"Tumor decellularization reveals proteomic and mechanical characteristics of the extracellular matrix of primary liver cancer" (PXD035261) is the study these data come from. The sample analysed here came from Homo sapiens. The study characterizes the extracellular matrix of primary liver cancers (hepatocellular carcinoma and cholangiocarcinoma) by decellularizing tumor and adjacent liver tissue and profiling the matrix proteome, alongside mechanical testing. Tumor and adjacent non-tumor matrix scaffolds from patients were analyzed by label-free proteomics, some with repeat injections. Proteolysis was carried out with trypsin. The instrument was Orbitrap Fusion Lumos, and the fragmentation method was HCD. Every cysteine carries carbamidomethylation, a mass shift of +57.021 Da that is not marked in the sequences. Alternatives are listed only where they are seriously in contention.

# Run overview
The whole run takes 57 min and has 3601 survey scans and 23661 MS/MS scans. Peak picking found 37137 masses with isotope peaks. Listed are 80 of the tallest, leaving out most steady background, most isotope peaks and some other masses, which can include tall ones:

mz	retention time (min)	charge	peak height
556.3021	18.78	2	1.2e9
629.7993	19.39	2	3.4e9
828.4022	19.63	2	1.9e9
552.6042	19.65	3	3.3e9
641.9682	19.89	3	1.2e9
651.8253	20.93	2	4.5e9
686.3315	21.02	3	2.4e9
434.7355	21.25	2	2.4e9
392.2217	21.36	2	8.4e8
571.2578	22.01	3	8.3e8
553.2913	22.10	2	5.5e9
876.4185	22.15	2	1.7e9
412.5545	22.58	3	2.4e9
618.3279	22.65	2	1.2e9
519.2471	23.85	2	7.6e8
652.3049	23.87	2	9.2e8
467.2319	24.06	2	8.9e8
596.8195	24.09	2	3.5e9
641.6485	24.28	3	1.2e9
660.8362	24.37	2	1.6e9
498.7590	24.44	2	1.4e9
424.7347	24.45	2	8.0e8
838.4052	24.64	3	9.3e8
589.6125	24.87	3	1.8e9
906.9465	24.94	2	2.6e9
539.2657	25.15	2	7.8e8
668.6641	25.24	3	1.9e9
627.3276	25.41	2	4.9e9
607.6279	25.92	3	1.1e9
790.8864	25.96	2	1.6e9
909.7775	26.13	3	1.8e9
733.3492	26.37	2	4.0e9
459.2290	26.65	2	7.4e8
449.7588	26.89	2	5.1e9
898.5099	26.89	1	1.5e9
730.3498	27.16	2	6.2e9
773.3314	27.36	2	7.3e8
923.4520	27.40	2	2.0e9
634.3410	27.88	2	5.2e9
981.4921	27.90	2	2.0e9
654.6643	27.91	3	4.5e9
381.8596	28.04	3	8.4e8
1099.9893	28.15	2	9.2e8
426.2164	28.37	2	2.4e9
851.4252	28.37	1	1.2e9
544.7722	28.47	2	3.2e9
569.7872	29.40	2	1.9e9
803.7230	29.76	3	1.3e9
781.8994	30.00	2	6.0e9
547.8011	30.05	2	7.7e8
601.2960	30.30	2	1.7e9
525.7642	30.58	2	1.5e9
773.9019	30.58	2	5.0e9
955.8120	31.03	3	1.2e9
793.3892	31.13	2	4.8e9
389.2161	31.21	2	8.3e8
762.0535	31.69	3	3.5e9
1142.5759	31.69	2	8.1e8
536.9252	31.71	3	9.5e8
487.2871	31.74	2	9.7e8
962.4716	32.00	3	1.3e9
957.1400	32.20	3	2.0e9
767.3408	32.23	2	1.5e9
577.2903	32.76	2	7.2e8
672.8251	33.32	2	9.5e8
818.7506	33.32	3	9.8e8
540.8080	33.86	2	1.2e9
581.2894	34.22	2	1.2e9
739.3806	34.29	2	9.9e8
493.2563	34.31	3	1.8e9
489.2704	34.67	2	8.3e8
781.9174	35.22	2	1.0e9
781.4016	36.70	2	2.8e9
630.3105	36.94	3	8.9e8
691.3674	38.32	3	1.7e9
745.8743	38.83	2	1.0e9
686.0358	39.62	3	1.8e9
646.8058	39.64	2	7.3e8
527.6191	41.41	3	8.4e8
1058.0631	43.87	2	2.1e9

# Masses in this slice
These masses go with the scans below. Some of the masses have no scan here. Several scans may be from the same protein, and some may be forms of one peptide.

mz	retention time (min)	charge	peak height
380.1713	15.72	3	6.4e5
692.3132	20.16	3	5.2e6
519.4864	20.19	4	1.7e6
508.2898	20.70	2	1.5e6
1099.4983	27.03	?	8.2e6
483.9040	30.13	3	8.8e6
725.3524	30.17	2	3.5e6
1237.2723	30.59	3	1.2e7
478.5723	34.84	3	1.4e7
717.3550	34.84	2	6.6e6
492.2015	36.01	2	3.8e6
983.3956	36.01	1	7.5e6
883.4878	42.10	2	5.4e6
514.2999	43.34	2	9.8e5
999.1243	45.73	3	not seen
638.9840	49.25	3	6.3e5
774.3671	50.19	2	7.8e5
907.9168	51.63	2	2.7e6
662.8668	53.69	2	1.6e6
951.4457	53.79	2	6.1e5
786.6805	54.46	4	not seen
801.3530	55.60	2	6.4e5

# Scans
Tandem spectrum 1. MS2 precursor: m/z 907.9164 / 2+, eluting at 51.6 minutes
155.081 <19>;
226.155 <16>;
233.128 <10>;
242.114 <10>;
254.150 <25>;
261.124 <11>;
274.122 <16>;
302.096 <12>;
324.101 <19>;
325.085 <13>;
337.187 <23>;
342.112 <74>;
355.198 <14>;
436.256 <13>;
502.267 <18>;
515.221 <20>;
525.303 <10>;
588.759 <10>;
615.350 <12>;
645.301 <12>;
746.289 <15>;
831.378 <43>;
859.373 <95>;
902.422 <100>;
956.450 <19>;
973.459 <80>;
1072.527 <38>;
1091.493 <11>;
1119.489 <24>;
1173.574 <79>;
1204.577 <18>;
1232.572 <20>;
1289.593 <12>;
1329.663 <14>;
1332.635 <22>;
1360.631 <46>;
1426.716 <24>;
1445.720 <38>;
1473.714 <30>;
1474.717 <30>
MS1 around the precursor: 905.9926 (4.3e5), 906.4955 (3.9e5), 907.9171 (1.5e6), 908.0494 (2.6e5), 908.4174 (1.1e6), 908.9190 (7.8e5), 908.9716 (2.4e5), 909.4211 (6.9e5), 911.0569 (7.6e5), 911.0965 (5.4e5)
Peptide call: GRADDCALPYLGAICY
Reliability: very strong, 99%
Not ruled out: none in contention
Protein: Tubulointerstitial nephritis antigen-like (TINAGL1, Q9GZM7)
Labelled peaks:
m/z 302.096: internal ADD
m/z 324.101: y2-18
m/z 342.112: y2
m/z 502.267: internal PYLGA
m/z 515.221: b5
m/z 615.350: internal PYLGAI
m/z 645.301: b12^2
m/z 746.289: b7
m/z 831.378: a8
m/z 859.373: b8
m/z 956.450: y8
m/z 1091.493: a10
m/z 1119.489: b10
m/z 1204.577: a11
m/z 1232.572: b11
m/z 1289.593: b12
m/z 1332.635: a13
m/z 1360.631: b13
m/z 1445.720: a14
m/z 1473.714: b14
m/z 1474.717: b14+i

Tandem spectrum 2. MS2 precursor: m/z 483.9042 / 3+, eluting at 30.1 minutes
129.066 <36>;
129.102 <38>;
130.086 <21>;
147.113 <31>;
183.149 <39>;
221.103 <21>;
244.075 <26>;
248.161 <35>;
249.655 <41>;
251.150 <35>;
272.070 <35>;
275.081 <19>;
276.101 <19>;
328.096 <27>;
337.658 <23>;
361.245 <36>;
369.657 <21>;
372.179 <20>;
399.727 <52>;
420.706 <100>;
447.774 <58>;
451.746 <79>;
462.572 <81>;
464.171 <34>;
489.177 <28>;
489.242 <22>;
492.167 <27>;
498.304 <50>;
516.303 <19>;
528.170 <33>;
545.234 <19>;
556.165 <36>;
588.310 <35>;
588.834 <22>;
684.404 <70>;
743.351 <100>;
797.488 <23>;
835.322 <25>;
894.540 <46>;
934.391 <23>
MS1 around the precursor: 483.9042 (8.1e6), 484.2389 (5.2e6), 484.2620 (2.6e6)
Peptide call: (pyro)-QCM(ox)HPLSVHLTK
Reliability: very strong, 99%
Not ruled out: none in contention
Protein: Latent-transforming growth factor beta-binding protein 1 (LTBP1, Q14766)
Labelled peaks:
m/z 129.102: y1-18
m/z 130.086: y1-17
m/z 147.113: y1
m/z 244.075: a2
m/z 248.161: y2
m/z 249.655: y4^2
m/z 272.070: b2
m/z 361.245: y3
m/z 447.774: y8^2
m/z 462.572: precursor-64^3
m/z 492.167: b4-64
m/z 498.304: y4
m/z 516.303: y9^2
m/z 528.170: a4
m/z 545.234: b9^2
m/z 556.165: b4
m/z 684.404: y6
m/z 797.488: y7
m/z 835.322: b7-18
m/z 894.540: y8
m/z 934.391: b8-18

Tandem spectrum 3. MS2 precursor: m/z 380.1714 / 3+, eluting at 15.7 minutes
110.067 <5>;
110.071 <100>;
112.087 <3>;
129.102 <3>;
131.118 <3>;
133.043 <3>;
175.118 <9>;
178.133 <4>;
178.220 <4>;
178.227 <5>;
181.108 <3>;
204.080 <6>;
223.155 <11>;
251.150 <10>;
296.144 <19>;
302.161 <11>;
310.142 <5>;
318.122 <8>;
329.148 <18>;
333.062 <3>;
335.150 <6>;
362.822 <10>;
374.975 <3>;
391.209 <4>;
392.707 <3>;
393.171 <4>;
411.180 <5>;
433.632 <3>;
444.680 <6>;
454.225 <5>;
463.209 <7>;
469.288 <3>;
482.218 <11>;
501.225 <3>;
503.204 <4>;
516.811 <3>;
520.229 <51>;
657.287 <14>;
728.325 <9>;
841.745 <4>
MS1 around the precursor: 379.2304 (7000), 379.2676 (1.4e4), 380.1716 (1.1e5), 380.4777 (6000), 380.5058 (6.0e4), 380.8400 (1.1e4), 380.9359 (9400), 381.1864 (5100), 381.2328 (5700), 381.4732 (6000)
Peptide call: HLCAHGQCR
Reliability: very strong, 99%
Not ruled out: none in contention
Protein: Latent-transforming growth factor beta-binding protein 1 (LTBP1, Q14766)
Labelled peaks:
m/z 110.071: immonium H
m/z 112.087: immonium R-17
m/z 133.043: immonium C(cam)
m/z 175.118: y1
m/z 223.155: a2
m/z 251.150: b2
m/z 310.142: b5^2
m/z 318.122: y2-17
m/z 329.148: y5^2
m/z 335.150: y2
m/z 393.171: b3-18
m/z 411.180: b3
m/z 444.680: y7^2
m/z 454.225: a4
m/z 463.209: y3
m/z 482.218: b4
m/z 501.225: y8^2
m/z 503.204: y4-17
m/z 520.229: y4
m/z 657.287: y5
m/z 728.325: y6

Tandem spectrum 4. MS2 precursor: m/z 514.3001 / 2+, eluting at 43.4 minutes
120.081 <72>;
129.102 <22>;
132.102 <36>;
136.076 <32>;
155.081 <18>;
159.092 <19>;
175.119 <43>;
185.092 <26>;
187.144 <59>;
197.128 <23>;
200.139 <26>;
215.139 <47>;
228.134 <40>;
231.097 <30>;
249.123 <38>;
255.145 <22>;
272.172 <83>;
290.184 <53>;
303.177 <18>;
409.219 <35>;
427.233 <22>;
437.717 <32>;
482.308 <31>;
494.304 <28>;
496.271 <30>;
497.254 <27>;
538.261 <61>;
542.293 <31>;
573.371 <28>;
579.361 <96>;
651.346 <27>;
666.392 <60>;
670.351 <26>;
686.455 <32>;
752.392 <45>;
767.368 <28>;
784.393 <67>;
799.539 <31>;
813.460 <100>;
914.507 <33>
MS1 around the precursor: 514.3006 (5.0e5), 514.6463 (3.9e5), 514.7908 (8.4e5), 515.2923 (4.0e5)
Peptide call: ITFSPPLPR
Reliability: very strong, 99%
Not ruled out: none in contention
Protein: L-amino-acid oxidase (IL4I1, Q96RQ9)
Labelled peaks:
m/z 120.081: immonium F
m/z 175.119: y1
m/z 185.092: internal SP
m/z 187.144: a2
m/z 197.128: b2-18
m/z 215.139: b2
m/z 249.123: internal TF
m/z 255.145: y2-17
m/z 272.172: y2
m/z 290.184: y5^2
m/z 482.308: y4
m/z 579.361: y5
m/z 666.392: y6
m/z 813.460: y7
m/z 914.507: y8

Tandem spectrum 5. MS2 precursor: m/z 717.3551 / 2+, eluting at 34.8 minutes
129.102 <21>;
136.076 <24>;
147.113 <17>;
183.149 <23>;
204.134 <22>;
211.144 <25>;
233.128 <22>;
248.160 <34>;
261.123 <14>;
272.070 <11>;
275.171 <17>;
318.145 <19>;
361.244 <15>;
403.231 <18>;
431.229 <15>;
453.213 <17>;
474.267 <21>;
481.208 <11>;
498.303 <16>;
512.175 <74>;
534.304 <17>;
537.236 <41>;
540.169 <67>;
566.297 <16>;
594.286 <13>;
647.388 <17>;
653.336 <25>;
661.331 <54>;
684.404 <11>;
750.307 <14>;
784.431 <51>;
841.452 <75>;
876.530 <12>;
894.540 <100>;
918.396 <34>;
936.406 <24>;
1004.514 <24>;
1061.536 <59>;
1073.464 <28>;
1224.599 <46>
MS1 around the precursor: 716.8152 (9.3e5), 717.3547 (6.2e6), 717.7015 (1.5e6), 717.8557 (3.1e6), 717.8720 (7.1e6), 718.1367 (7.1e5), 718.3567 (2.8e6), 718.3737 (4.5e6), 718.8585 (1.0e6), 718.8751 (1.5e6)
Relative to scan 2, the neutral mass is about 16.00 Da lighter. Recurring here: that scan's b2, y1, y2, y3, y4, y6 and y8. Shifted by that mass, divided by the ion's charge: scan 2's b4 to 540.169, b9^2 to 537.236.
Peptide call: (pyro)-QCMHPLSVHLTK
Reliability: very strong, 99%
Not ruled out: none in contention
Protein: Latent-transforming growth factor beta-binding protein 1 (LTBP1, Q14766)
Labelled peaks:
m/z 129.102: y1-18
m/z 147.113: y1
m/z 248.160: y2
m/z 272.070: b2
m/z 361.244: y3
m/z 498.303: y4
m/z 512.175: a4
m/z 534.304: internal PLSVH
m/z 537.236: b9^2
m/z 540.169: b4
m/z 647.388: internal PLSVHL
m/z 684.404: y6
m/z 750.307: b6
m/z 876.530: y8-18
m/z 894.540: y8
m/z 918.396: b8-18
m/z 936.406: b8
m/z 1073.464: b9
Looks chimeric with: LPYGYGPGGVAGAAGK/2 at m/z 717.87, with y2 204.134, b2 211.144, y3 275.171, y5 403.231, b4 431.229, y6 474.267, y10 784.431, y11 841.452, y12 1004.514, y13 1061.536, y14 1224.599

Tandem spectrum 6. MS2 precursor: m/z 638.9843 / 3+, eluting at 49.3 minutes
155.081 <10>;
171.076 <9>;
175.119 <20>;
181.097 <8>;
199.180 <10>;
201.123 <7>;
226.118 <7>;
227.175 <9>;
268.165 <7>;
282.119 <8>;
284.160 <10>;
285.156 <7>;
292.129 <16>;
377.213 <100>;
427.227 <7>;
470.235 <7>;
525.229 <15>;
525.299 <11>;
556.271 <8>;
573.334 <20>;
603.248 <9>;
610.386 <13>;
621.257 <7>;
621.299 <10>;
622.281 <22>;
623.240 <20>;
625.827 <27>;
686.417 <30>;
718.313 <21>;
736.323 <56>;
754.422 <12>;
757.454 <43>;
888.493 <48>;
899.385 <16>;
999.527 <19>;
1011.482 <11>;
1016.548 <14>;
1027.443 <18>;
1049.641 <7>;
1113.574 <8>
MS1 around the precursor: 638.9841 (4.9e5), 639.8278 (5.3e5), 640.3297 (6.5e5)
Peptide call: GHSPEDIYQMALNQALK
Reliability: very strong, 99%
Not ruled out: none in contention
Protein: L-amino-acid oxidase (IL4I1, Q96RQ9)
Labelled peaks:
m/z 282.119: b3
m/z 292.129: internal YQ
m/z 427.227: internal ALNQ
m/z 573.334: y5
m/z 623.240: b6
m/z 686.417: y6
m/z 718.313: b7-18
m/z 736.323: b7
m/z 757.454: y7
m/z 888.493: y8
m/z 899.385: b8
m/z 999.527: y9-17
m/z 1016.548: y9
m/z 1027.443: b9

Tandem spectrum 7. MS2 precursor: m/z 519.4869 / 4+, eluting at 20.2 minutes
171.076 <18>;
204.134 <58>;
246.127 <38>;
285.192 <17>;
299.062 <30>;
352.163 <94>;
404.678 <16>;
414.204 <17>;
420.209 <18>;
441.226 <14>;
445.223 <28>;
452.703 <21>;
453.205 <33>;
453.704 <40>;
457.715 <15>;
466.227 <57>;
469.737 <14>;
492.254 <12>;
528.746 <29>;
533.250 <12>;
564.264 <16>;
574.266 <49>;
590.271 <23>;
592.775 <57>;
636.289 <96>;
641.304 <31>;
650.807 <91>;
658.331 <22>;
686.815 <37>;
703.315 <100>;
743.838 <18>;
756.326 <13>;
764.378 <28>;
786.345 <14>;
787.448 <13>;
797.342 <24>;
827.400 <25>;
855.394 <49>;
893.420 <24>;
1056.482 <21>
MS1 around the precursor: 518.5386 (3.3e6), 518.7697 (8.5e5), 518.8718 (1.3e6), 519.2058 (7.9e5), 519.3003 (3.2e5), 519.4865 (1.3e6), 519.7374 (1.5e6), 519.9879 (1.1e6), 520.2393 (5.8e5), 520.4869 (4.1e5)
Peptide call: KGVCEETSGAYEKTDTDGK
Reliability: very strong, 99%
Not ruled out: none in contention
Protein: Protein AMBP (AMBP, P02760)
Labelled peaks:
m/z 204.134: y2
m/z 285.192: b3
m/z 420.209: y4
m/z 445.223: b4
m/z 528.746: y9^2
m/z 564.264: y10^2
m/z 574.266: b5
m/z 592.775: y11^2
m/z 636.289: y6
m/z 686.815: y13^2
m/z 764.378: y7
m/z 786.345: b7-18
m/z 893.420: y8
m/z 1056.482: y9

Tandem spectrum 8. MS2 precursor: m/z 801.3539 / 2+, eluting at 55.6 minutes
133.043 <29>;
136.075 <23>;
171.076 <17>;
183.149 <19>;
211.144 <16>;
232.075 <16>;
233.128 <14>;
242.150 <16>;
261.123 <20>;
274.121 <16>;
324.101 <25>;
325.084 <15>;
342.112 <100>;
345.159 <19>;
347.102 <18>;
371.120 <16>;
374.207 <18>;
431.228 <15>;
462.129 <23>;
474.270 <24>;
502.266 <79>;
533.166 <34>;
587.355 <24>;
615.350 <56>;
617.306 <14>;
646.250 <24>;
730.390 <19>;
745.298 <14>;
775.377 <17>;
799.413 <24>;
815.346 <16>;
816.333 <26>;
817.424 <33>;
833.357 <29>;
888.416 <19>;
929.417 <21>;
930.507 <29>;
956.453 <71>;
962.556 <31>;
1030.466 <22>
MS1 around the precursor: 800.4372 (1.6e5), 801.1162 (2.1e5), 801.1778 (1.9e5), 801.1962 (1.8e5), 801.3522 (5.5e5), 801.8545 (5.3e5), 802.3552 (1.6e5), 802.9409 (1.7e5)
Compared with scan 1, the neutral mass is about 213.12 Da lighter. Shared peaks include scan 1's y2 and y8. Moved by the same mass: that scan's b7 to 533.166 (b5 here), b8 to 646.250 (b6 here).
Peptide call: ADDCALPYLGAICY
Reliability: moderate, 80%
Not ruled out: none in contention
Protein: Tubulointerstitial nephritis antigen-like (TINAGL1, Q9GZM7), if the peptide is right
Labelled peaks:
m/z 133.043: immonium C(cam)
m/z 136.075: immonium Y
m/z 242.150: internal LGA
m/z 324.101: y2-18
m/z 342.112: y2
m/z 345.159: internal CAL
m/z 347.102: internal DCA
m/z 374.207: internal LPY
m/z 431.228: internal PYLG
m/z 462.129: b4
m/z 502.266: internal PYLGA
m/z 533.166: b5
m/z 615.350: internal PYLGAI
m/z 646.250: b6
m/z 956.453: y8

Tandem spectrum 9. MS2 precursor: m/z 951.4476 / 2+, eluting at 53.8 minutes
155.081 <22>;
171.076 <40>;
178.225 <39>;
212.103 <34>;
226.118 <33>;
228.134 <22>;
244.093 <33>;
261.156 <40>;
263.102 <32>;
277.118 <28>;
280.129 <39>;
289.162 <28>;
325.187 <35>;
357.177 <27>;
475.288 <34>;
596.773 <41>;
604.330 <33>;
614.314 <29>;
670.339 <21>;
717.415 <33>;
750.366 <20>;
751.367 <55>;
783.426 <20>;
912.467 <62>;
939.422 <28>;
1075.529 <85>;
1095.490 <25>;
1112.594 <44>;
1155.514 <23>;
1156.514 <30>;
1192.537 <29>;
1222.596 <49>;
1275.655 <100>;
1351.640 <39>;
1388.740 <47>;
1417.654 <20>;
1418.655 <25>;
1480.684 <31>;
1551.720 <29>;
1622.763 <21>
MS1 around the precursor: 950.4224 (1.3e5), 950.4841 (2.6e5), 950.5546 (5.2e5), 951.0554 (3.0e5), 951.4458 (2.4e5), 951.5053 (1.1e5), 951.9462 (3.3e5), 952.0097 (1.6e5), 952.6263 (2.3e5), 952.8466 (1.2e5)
Peptide call: KPEVTDLEYFEEAANF
Reliability: very strong, 99%
Not ruled out: none in contention
Protein: Bile acid-CoA:amino acid N-acyltransferase (BAAT, Q14032)
Labelled peaks:
m/z 263.102: y2-17
m/z 280.129: y2
m/z 670.339: b6
m/z 783.426: b7
m/z 912.467: b8
m/z 1075.529: b9
m/z 1222.596: b10
m/z 1351.640: b11
m/z 1480.684: b12
m/z 1551.720: b13
m/z 1622.763: b14

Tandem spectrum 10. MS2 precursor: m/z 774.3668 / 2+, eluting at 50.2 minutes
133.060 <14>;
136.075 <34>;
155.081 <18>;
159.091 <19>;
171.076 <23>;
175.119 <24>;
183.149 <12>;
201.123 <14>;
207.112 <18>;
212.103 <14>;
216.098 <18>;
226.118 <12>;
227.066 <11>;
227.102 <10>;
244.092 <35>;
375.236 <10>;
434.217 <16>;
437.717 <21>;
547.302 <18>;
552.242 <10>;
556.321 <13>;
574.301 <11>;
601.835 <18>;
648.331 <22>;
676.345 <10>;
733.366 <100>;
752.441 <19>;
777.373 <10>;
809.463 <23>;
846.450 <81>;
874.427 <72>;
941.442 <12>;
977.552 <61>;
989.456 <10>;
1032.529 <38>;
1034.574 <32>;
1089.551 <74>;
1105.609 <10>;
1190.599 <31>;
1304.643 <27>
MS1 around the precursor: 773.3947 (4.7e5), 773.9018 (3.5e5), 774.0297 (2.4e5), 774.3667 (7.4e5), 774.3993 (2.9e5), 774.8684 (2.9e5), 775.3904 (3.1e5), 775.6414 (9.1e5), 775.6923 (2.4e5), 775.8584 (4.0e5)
Peptide call: DQNTGWIGELGAMR
Reliability: very strong, 99%
Not ruled out: none in contention
Protein: L-amino-acid oxidase (IL4I1, Q96RQ9)
Labelled peaks:
m/z 159.091: immonium W
m/z 175.119: y1
m/z 216.098: a2
m/z 227.066: b2-17
m/z 244.092: b2
m/z 434.217: y4
m/z 547.302: y5
m/z 676.345: y6
m/z 733.366: y7
m/z 846.450: y8
m/z 1032.529: y9
m/z 1089.551: y10
m/z 1190.599: y11
m/z 1304.643: y12

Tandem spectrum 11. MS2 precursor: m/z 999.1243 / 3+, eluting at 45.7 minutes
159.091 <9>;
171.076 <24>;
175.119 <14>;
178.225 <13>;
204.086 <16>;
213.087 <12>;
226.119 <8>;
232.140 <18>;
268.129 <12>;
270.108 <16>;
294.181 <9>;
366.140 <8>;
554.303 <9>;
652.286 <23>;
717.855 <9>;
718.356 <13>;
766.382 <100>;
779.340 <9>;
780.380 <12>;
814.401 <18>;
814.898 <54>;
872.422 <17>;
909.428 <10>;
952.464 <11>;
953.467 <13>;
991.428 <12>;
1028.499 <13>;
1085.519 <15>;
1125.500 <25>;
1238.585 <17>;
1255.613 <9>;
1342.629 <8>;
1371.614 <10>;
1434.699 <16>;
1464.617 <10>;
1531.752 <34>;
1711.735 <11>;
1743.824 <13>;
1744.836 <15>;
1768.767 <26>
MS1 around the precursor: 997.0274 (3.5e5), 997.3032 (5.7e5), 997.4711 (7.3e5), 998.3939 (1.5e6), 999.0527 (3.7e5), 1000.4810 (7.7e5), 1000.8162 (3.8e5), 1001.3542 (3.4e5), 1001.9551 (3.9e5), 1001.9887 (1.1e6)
Peptide call: GFGPDPTFSSCVPDPPVISEEKGPCYR
Reliability: strong, 90%
Not ruled out: none in contention
Protein: Latent-transforming growth factor beta-binding protein 1 (LTBP1, Q14766)
Labelled peaks:
m/z 175.119: y1
m/z 213.087: internal PD
m/z 270.108: internal GPD
m/z 294.181: internal PPV
m/z 652.286: y5
m/z 717.855: y12^2
m/z 718.356: y12^2+i
m/z 766.382: y13^2
m/z 780.380: y6
m/z 814.898: y14-18^2
m/z 872.422: y15^2
m/z 909.428: y7
m/z 1125.500: y9
m/z 1238.585: y10
m/z 1434.699: y12
m/z 1464.617: b14
m/z 1531.752: y13
m/z 1743.824: y15
m/z 1744.836: y15+i

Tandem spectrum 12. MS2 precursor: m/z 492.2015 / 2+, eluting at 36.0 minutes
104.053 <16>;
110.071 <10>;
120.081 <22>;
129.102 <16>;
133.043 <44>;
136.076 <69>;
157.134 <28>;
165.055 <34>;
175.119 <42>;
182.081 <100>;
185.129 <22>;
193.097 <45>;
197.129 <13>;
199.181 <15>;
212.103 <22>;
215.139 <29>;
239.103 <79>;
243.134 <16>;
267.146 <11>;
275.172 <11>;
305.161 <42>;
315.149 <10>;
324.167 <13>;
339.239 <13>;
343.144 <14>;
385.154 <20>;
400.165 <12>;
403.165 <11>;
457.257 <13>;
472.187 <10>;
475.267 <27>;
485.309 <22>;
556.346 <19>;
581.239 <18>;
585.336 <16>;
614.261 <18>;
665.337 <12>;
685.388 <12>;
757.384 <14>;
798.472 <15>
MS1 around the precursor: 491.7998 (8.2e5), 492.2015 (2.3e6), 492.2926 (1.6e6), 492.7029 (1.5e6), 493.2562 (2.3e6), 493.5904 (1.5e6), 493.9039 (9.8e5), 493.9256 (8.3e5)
Peptide call: EICPGGMGY
Reliability: very strong, 99%
Not ruled out: none in contention
Protein: Latent-transforming growth factor beta-binding protein 1 (LTBP1, Q14766)
Labelled peaks:
m/z 104.053: immonium M
m/z 133.043: immonium C(cam)
m/z 136.076: immonium Y
m/z 182.081: y1
m/z 212.103: internal PGG
m/z 215.139: a2
m/z 239.103: y2
m/z 243.134: b2
m/z 343.144: internal PGGM
m/z 385.154: b3-18
m/z 400.165: internal PGGMG
m/z 403.165: b3
m/z 581.239: y6
m/z 614.261: b6

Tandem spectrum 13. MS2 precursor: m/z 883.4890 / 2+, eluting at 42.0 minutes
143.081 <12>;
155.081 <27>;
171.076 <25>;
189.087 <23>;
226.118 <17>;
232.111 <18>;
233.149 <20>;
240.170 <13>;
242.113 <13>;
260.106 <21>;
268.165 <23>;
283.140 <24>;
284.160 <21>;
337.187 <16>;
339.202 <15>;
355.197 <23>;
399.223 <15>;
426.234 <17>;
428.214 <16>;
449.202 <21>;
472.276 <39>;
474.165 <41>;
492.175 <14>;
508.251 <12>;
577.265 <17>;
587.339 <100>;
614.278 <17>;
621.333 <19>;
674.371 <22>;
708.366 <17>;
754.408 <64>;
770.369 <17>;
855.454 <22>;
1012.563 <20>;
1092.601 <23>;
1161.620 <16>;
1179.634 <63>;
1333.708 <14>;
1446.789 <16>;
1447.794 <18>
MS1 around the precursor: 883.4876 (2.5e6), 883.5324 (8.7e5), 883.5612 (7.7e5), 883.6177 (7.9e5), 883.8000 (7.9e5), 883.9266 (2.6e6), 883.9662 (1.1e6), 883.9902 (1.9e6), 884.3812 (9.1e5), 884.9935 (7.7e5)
Peptide call: TKLEPGQPQLSPGISTI
Reliability: very strong, 99%
Not ruled out: none in contention
Protein: Latent-transforming growth factor beta-binding protein 1 (LTBP1, Q14766)
Labelled peaks:
m/z 155.081: internal PG
m/z 171.076: internal ST-18
m/z 189.087: internal ST
m/z 226.118: internal QP
m/z 233.149: y2
m/z 242.113: internal SPG
m/z 268.165: internal PGI
m/z 283.140: internal PGQ
m/z 339.202: internal PQL
m/z 355.197: internal LSPG
m/z 426.234: b8^2
m/z 472.276: b4
m/z 508.251: internal PGQPQ
m/z 587.339: y6
m/z 621.333: internal PGQPQL
m/z 674.371: y7
m/z 754.408: b7
m/z 1012.563: y10
m/z 1092.601: b10
m/z 1161.620: b11-18
m/z 1179.634: b11
m/z 1333.708: b13
m/z 1446.789: b14
m/z 1447.794: b14+i

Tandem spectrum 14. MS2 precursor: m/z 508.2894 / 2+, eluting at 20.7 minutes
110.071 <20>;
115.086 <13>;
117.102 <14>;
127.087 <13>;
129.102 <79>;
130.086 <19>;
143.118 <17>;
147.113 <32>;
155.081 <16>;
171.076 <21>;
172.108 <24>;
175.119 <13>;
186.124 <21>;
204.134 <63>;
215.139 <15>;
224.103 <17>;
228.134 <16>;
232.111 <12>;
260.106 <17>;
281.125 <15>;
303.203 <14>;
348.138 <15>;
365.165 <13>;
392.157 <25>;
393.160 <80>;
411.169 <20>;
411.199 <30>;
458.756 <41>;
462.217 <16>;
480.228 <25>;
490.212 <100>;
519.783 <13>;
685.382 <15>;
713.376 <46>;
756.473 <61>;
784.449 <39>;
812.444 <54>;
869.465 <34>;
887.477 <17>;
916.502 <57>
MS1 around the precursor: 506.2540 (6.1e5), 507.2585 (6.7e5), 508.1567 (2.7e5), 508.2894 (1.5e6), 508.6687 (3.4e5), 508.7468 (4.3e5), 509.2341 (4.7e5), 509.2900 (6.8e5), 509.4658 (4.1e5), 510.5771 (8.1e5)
Peptide call: VCSRPLVGK
Reliability: very strong, 99%
Not ruled out: none in contention
Protein: Latent-transforming growth factor beta-binding protein 1 (LTBP1, Q14766)
Labelled peaks:
m/z 129.102: y1-18
m/z 130.086: y1-17
m/z 147.113: y1
m/z 186.124: y2-18
m/z 204.134: y2
m/z 232.111: a2
m/z 260.106: b2
m/z 303.203: y3
m/z 458.756: y8^2
m/z 685.382: a6
m/z 713.376: b6
m/z 756.473: y7
m/z 784.449: a7
m/z 812.444: b7
m/z 869.465: b8
m/z 916.502: y8

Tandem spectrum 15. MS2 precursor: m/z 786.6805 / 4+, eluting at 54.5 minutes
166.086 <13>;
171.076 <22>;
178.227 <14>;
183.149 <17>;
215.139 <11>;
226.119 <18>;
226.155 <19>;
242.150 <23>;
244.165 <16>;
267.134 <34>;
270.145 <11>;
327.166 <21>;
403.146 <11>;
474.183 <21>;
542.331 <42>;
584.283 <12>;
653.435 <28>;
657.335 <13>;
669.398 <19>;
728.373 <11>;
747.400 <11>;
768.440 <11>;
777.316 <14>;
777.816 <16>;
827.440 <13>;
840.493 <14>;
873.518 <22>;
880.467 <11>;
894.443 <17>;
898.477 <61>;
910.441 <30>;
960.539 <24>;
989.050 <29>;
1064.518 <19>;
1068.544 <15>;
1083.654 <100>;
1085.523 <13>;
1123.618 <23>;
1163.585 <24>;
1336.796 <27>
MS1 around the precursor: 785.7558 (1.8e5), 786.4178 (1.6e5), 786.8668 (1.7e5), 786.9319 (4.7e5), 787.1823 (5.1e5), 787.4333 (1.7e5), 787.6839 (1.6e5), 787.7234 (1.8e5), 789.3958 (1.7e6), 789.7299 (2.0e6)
Peptide call: APGVGGAFAGIP(ox)GVGPFGGPQPGVPLGYPIKAPK
Reliability: weak, 40%
Not ruled out: none in contention
Protein: Elastin (ELN, P15502), if the peptide is right
Labelled peaks:
m/z 171.076: internal P(ox)G
m/z 226.119: b3
m/z 226.155: y2-18
m/z 242.150: internal AGI
m/z 244.165: y2
m/z 270.145: internal P(ox)GV
m/z 327.166: internal P(ox)GVG
m/z 542.331: y10^2
m/z 584.283: internal PFGGPQ
m/z 653.435: y6
m/z 657.335: b8
m/z 728.373: b9
m/z 873.518: y8
m/z 880.467: b11-18
m/z 898.477: b11
m/z 960.539: y19^2
m/z 989.050: y20^2
m/z 1068.544: b13
m/z 1083.654: y10
m/z 1123.618: y23^2
m/z 1336.796: y13

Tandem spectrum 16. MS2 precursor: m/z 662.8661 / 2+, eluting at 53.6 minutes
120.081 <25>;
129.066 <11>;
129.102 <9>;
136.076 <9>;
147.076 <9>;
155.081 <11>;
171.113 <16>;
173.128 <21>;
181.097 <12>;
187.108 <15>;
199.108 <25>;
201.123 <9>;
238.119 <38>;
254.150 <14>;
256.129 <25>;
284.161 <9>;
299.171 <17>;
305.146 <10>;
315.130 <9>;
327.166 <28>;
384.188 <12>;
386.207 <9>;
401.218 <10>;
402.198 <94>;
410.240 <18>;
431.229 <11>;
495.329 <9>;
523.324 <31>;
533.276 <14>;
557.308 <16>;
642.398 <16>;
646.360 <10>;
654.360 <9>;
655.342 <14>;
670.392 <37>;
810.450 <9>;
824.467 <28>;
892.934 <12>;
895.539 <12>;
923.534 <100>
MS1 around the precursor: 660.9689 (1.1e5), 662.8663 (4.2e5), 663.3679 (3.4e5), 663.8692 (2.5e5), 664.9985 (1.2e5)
Peptide call: FPGVGVLPGVPTGAG
Reliability: very strong, 99%
Not ruled out: none in contention
Protein: Elastin (ELN, P15502)
Labelled peaks:
m/z 120.081: immonium F
m/z 129.066: y2-18
m/z 147.076: y2
m/z 155.081: internal PG
m/z 171.113: internal PT-28
m/z 181.097: internal PT-18
m/z 199.108: internal PT
m/z 238.119: internal PTG-18
m/z 254.150: internal PGV
m/z 256.129: internal PTG
m/z 305.146: y4
m/z 327.166: internal PTGA
m/z 384.188: y5-18
m/z 401.218: b4
m/z 402.198: y5
m/z 410.240: internal PGVGV
m/z 523.324: internal PGVGVL
m/z 557.308: b6
m/z 642.398: a7
m/z 655.342: y8
m/z 670.392: b7
m/z 824.467: b9
m/z 895.539: a10
m/z 923.534: b10

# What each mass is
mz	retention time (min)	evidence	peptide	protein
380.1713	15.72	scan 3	HLCAHGQCR	LTBP1
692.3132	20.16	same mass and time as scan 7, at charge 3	KGVCEETSGAYEKTDTDGK	AMBP
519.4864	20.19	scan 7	KGVCEETSGAYEKTDTDGK	AMBP
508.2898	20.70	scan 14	VCSRPLVGK	LTBP1
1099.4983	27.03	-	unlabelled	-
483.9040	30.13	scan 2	(pyro)-QCM(ox)HPLSVHLTK	LTBP1
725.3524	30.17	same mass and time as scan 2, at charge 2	(pyro)-QCM(ox)HPLSVHLTK	LTBP1
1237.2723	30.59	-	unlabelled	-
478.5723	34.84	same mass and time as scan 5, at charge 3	(pyro)-QCMHPLSVHLTK	LTBP1
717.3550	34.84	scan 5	(pyro)-QCMHPLSVHLTK	LTBP1
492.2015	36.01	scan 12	EICPGGMGY	LTBP1
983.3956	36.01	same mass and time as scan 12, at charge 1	EICPGGMGY	LTBP1
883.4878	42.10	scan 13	TKLEPGQPQLSPGISTI	LTBP1
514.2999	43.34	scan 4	ITFSPPLPR	IL4I1
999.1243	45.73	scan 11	GFGPDPTFSSCVPDPPVISEEKGPCYR	LTBP1
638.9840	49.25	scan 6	GHSPEDIYQMALNQALK	IL4I1
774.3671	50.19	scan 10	DQNTGWIGELGAMR	IL4I1
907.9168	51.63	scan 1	GRADDCALPYLGAICY	TINAGL1
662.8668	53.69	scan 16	FPGVGVLPGVPTGAG	ELN
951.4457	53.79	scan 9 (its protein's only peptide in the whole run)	KPEVTDLEYFEEAANF	BAAT (rests on one peptide)
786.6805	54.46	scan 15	APGVGGAFAGIP(ox)GVGPFGGPQPGVPLGYPIKAPK (only a guess)	ELN, if the peptide is right
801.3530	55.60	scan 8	ADDCALPYLGAICY (uncertain)	TINAGL1, if the peptide is right

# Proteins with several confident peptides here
- Scans 2, 3, 5, 11, 12, 13 and 14: 6 peptides of Latent-transforming growth factor beta-binding protein 1 (LTBP1, Q14766). These scans cover residues 655-681, 688-699, 727-735, 816-832, 1128-1136 and 1535-1543 of its 1721 residues.
- Scans 4, 6 and 10: 3 peptides of L-amino-acid oxidase (IL4I1, Q96RQ9). These scans cover residues 103-116, 176-192 and 330-338 of its 567 residues.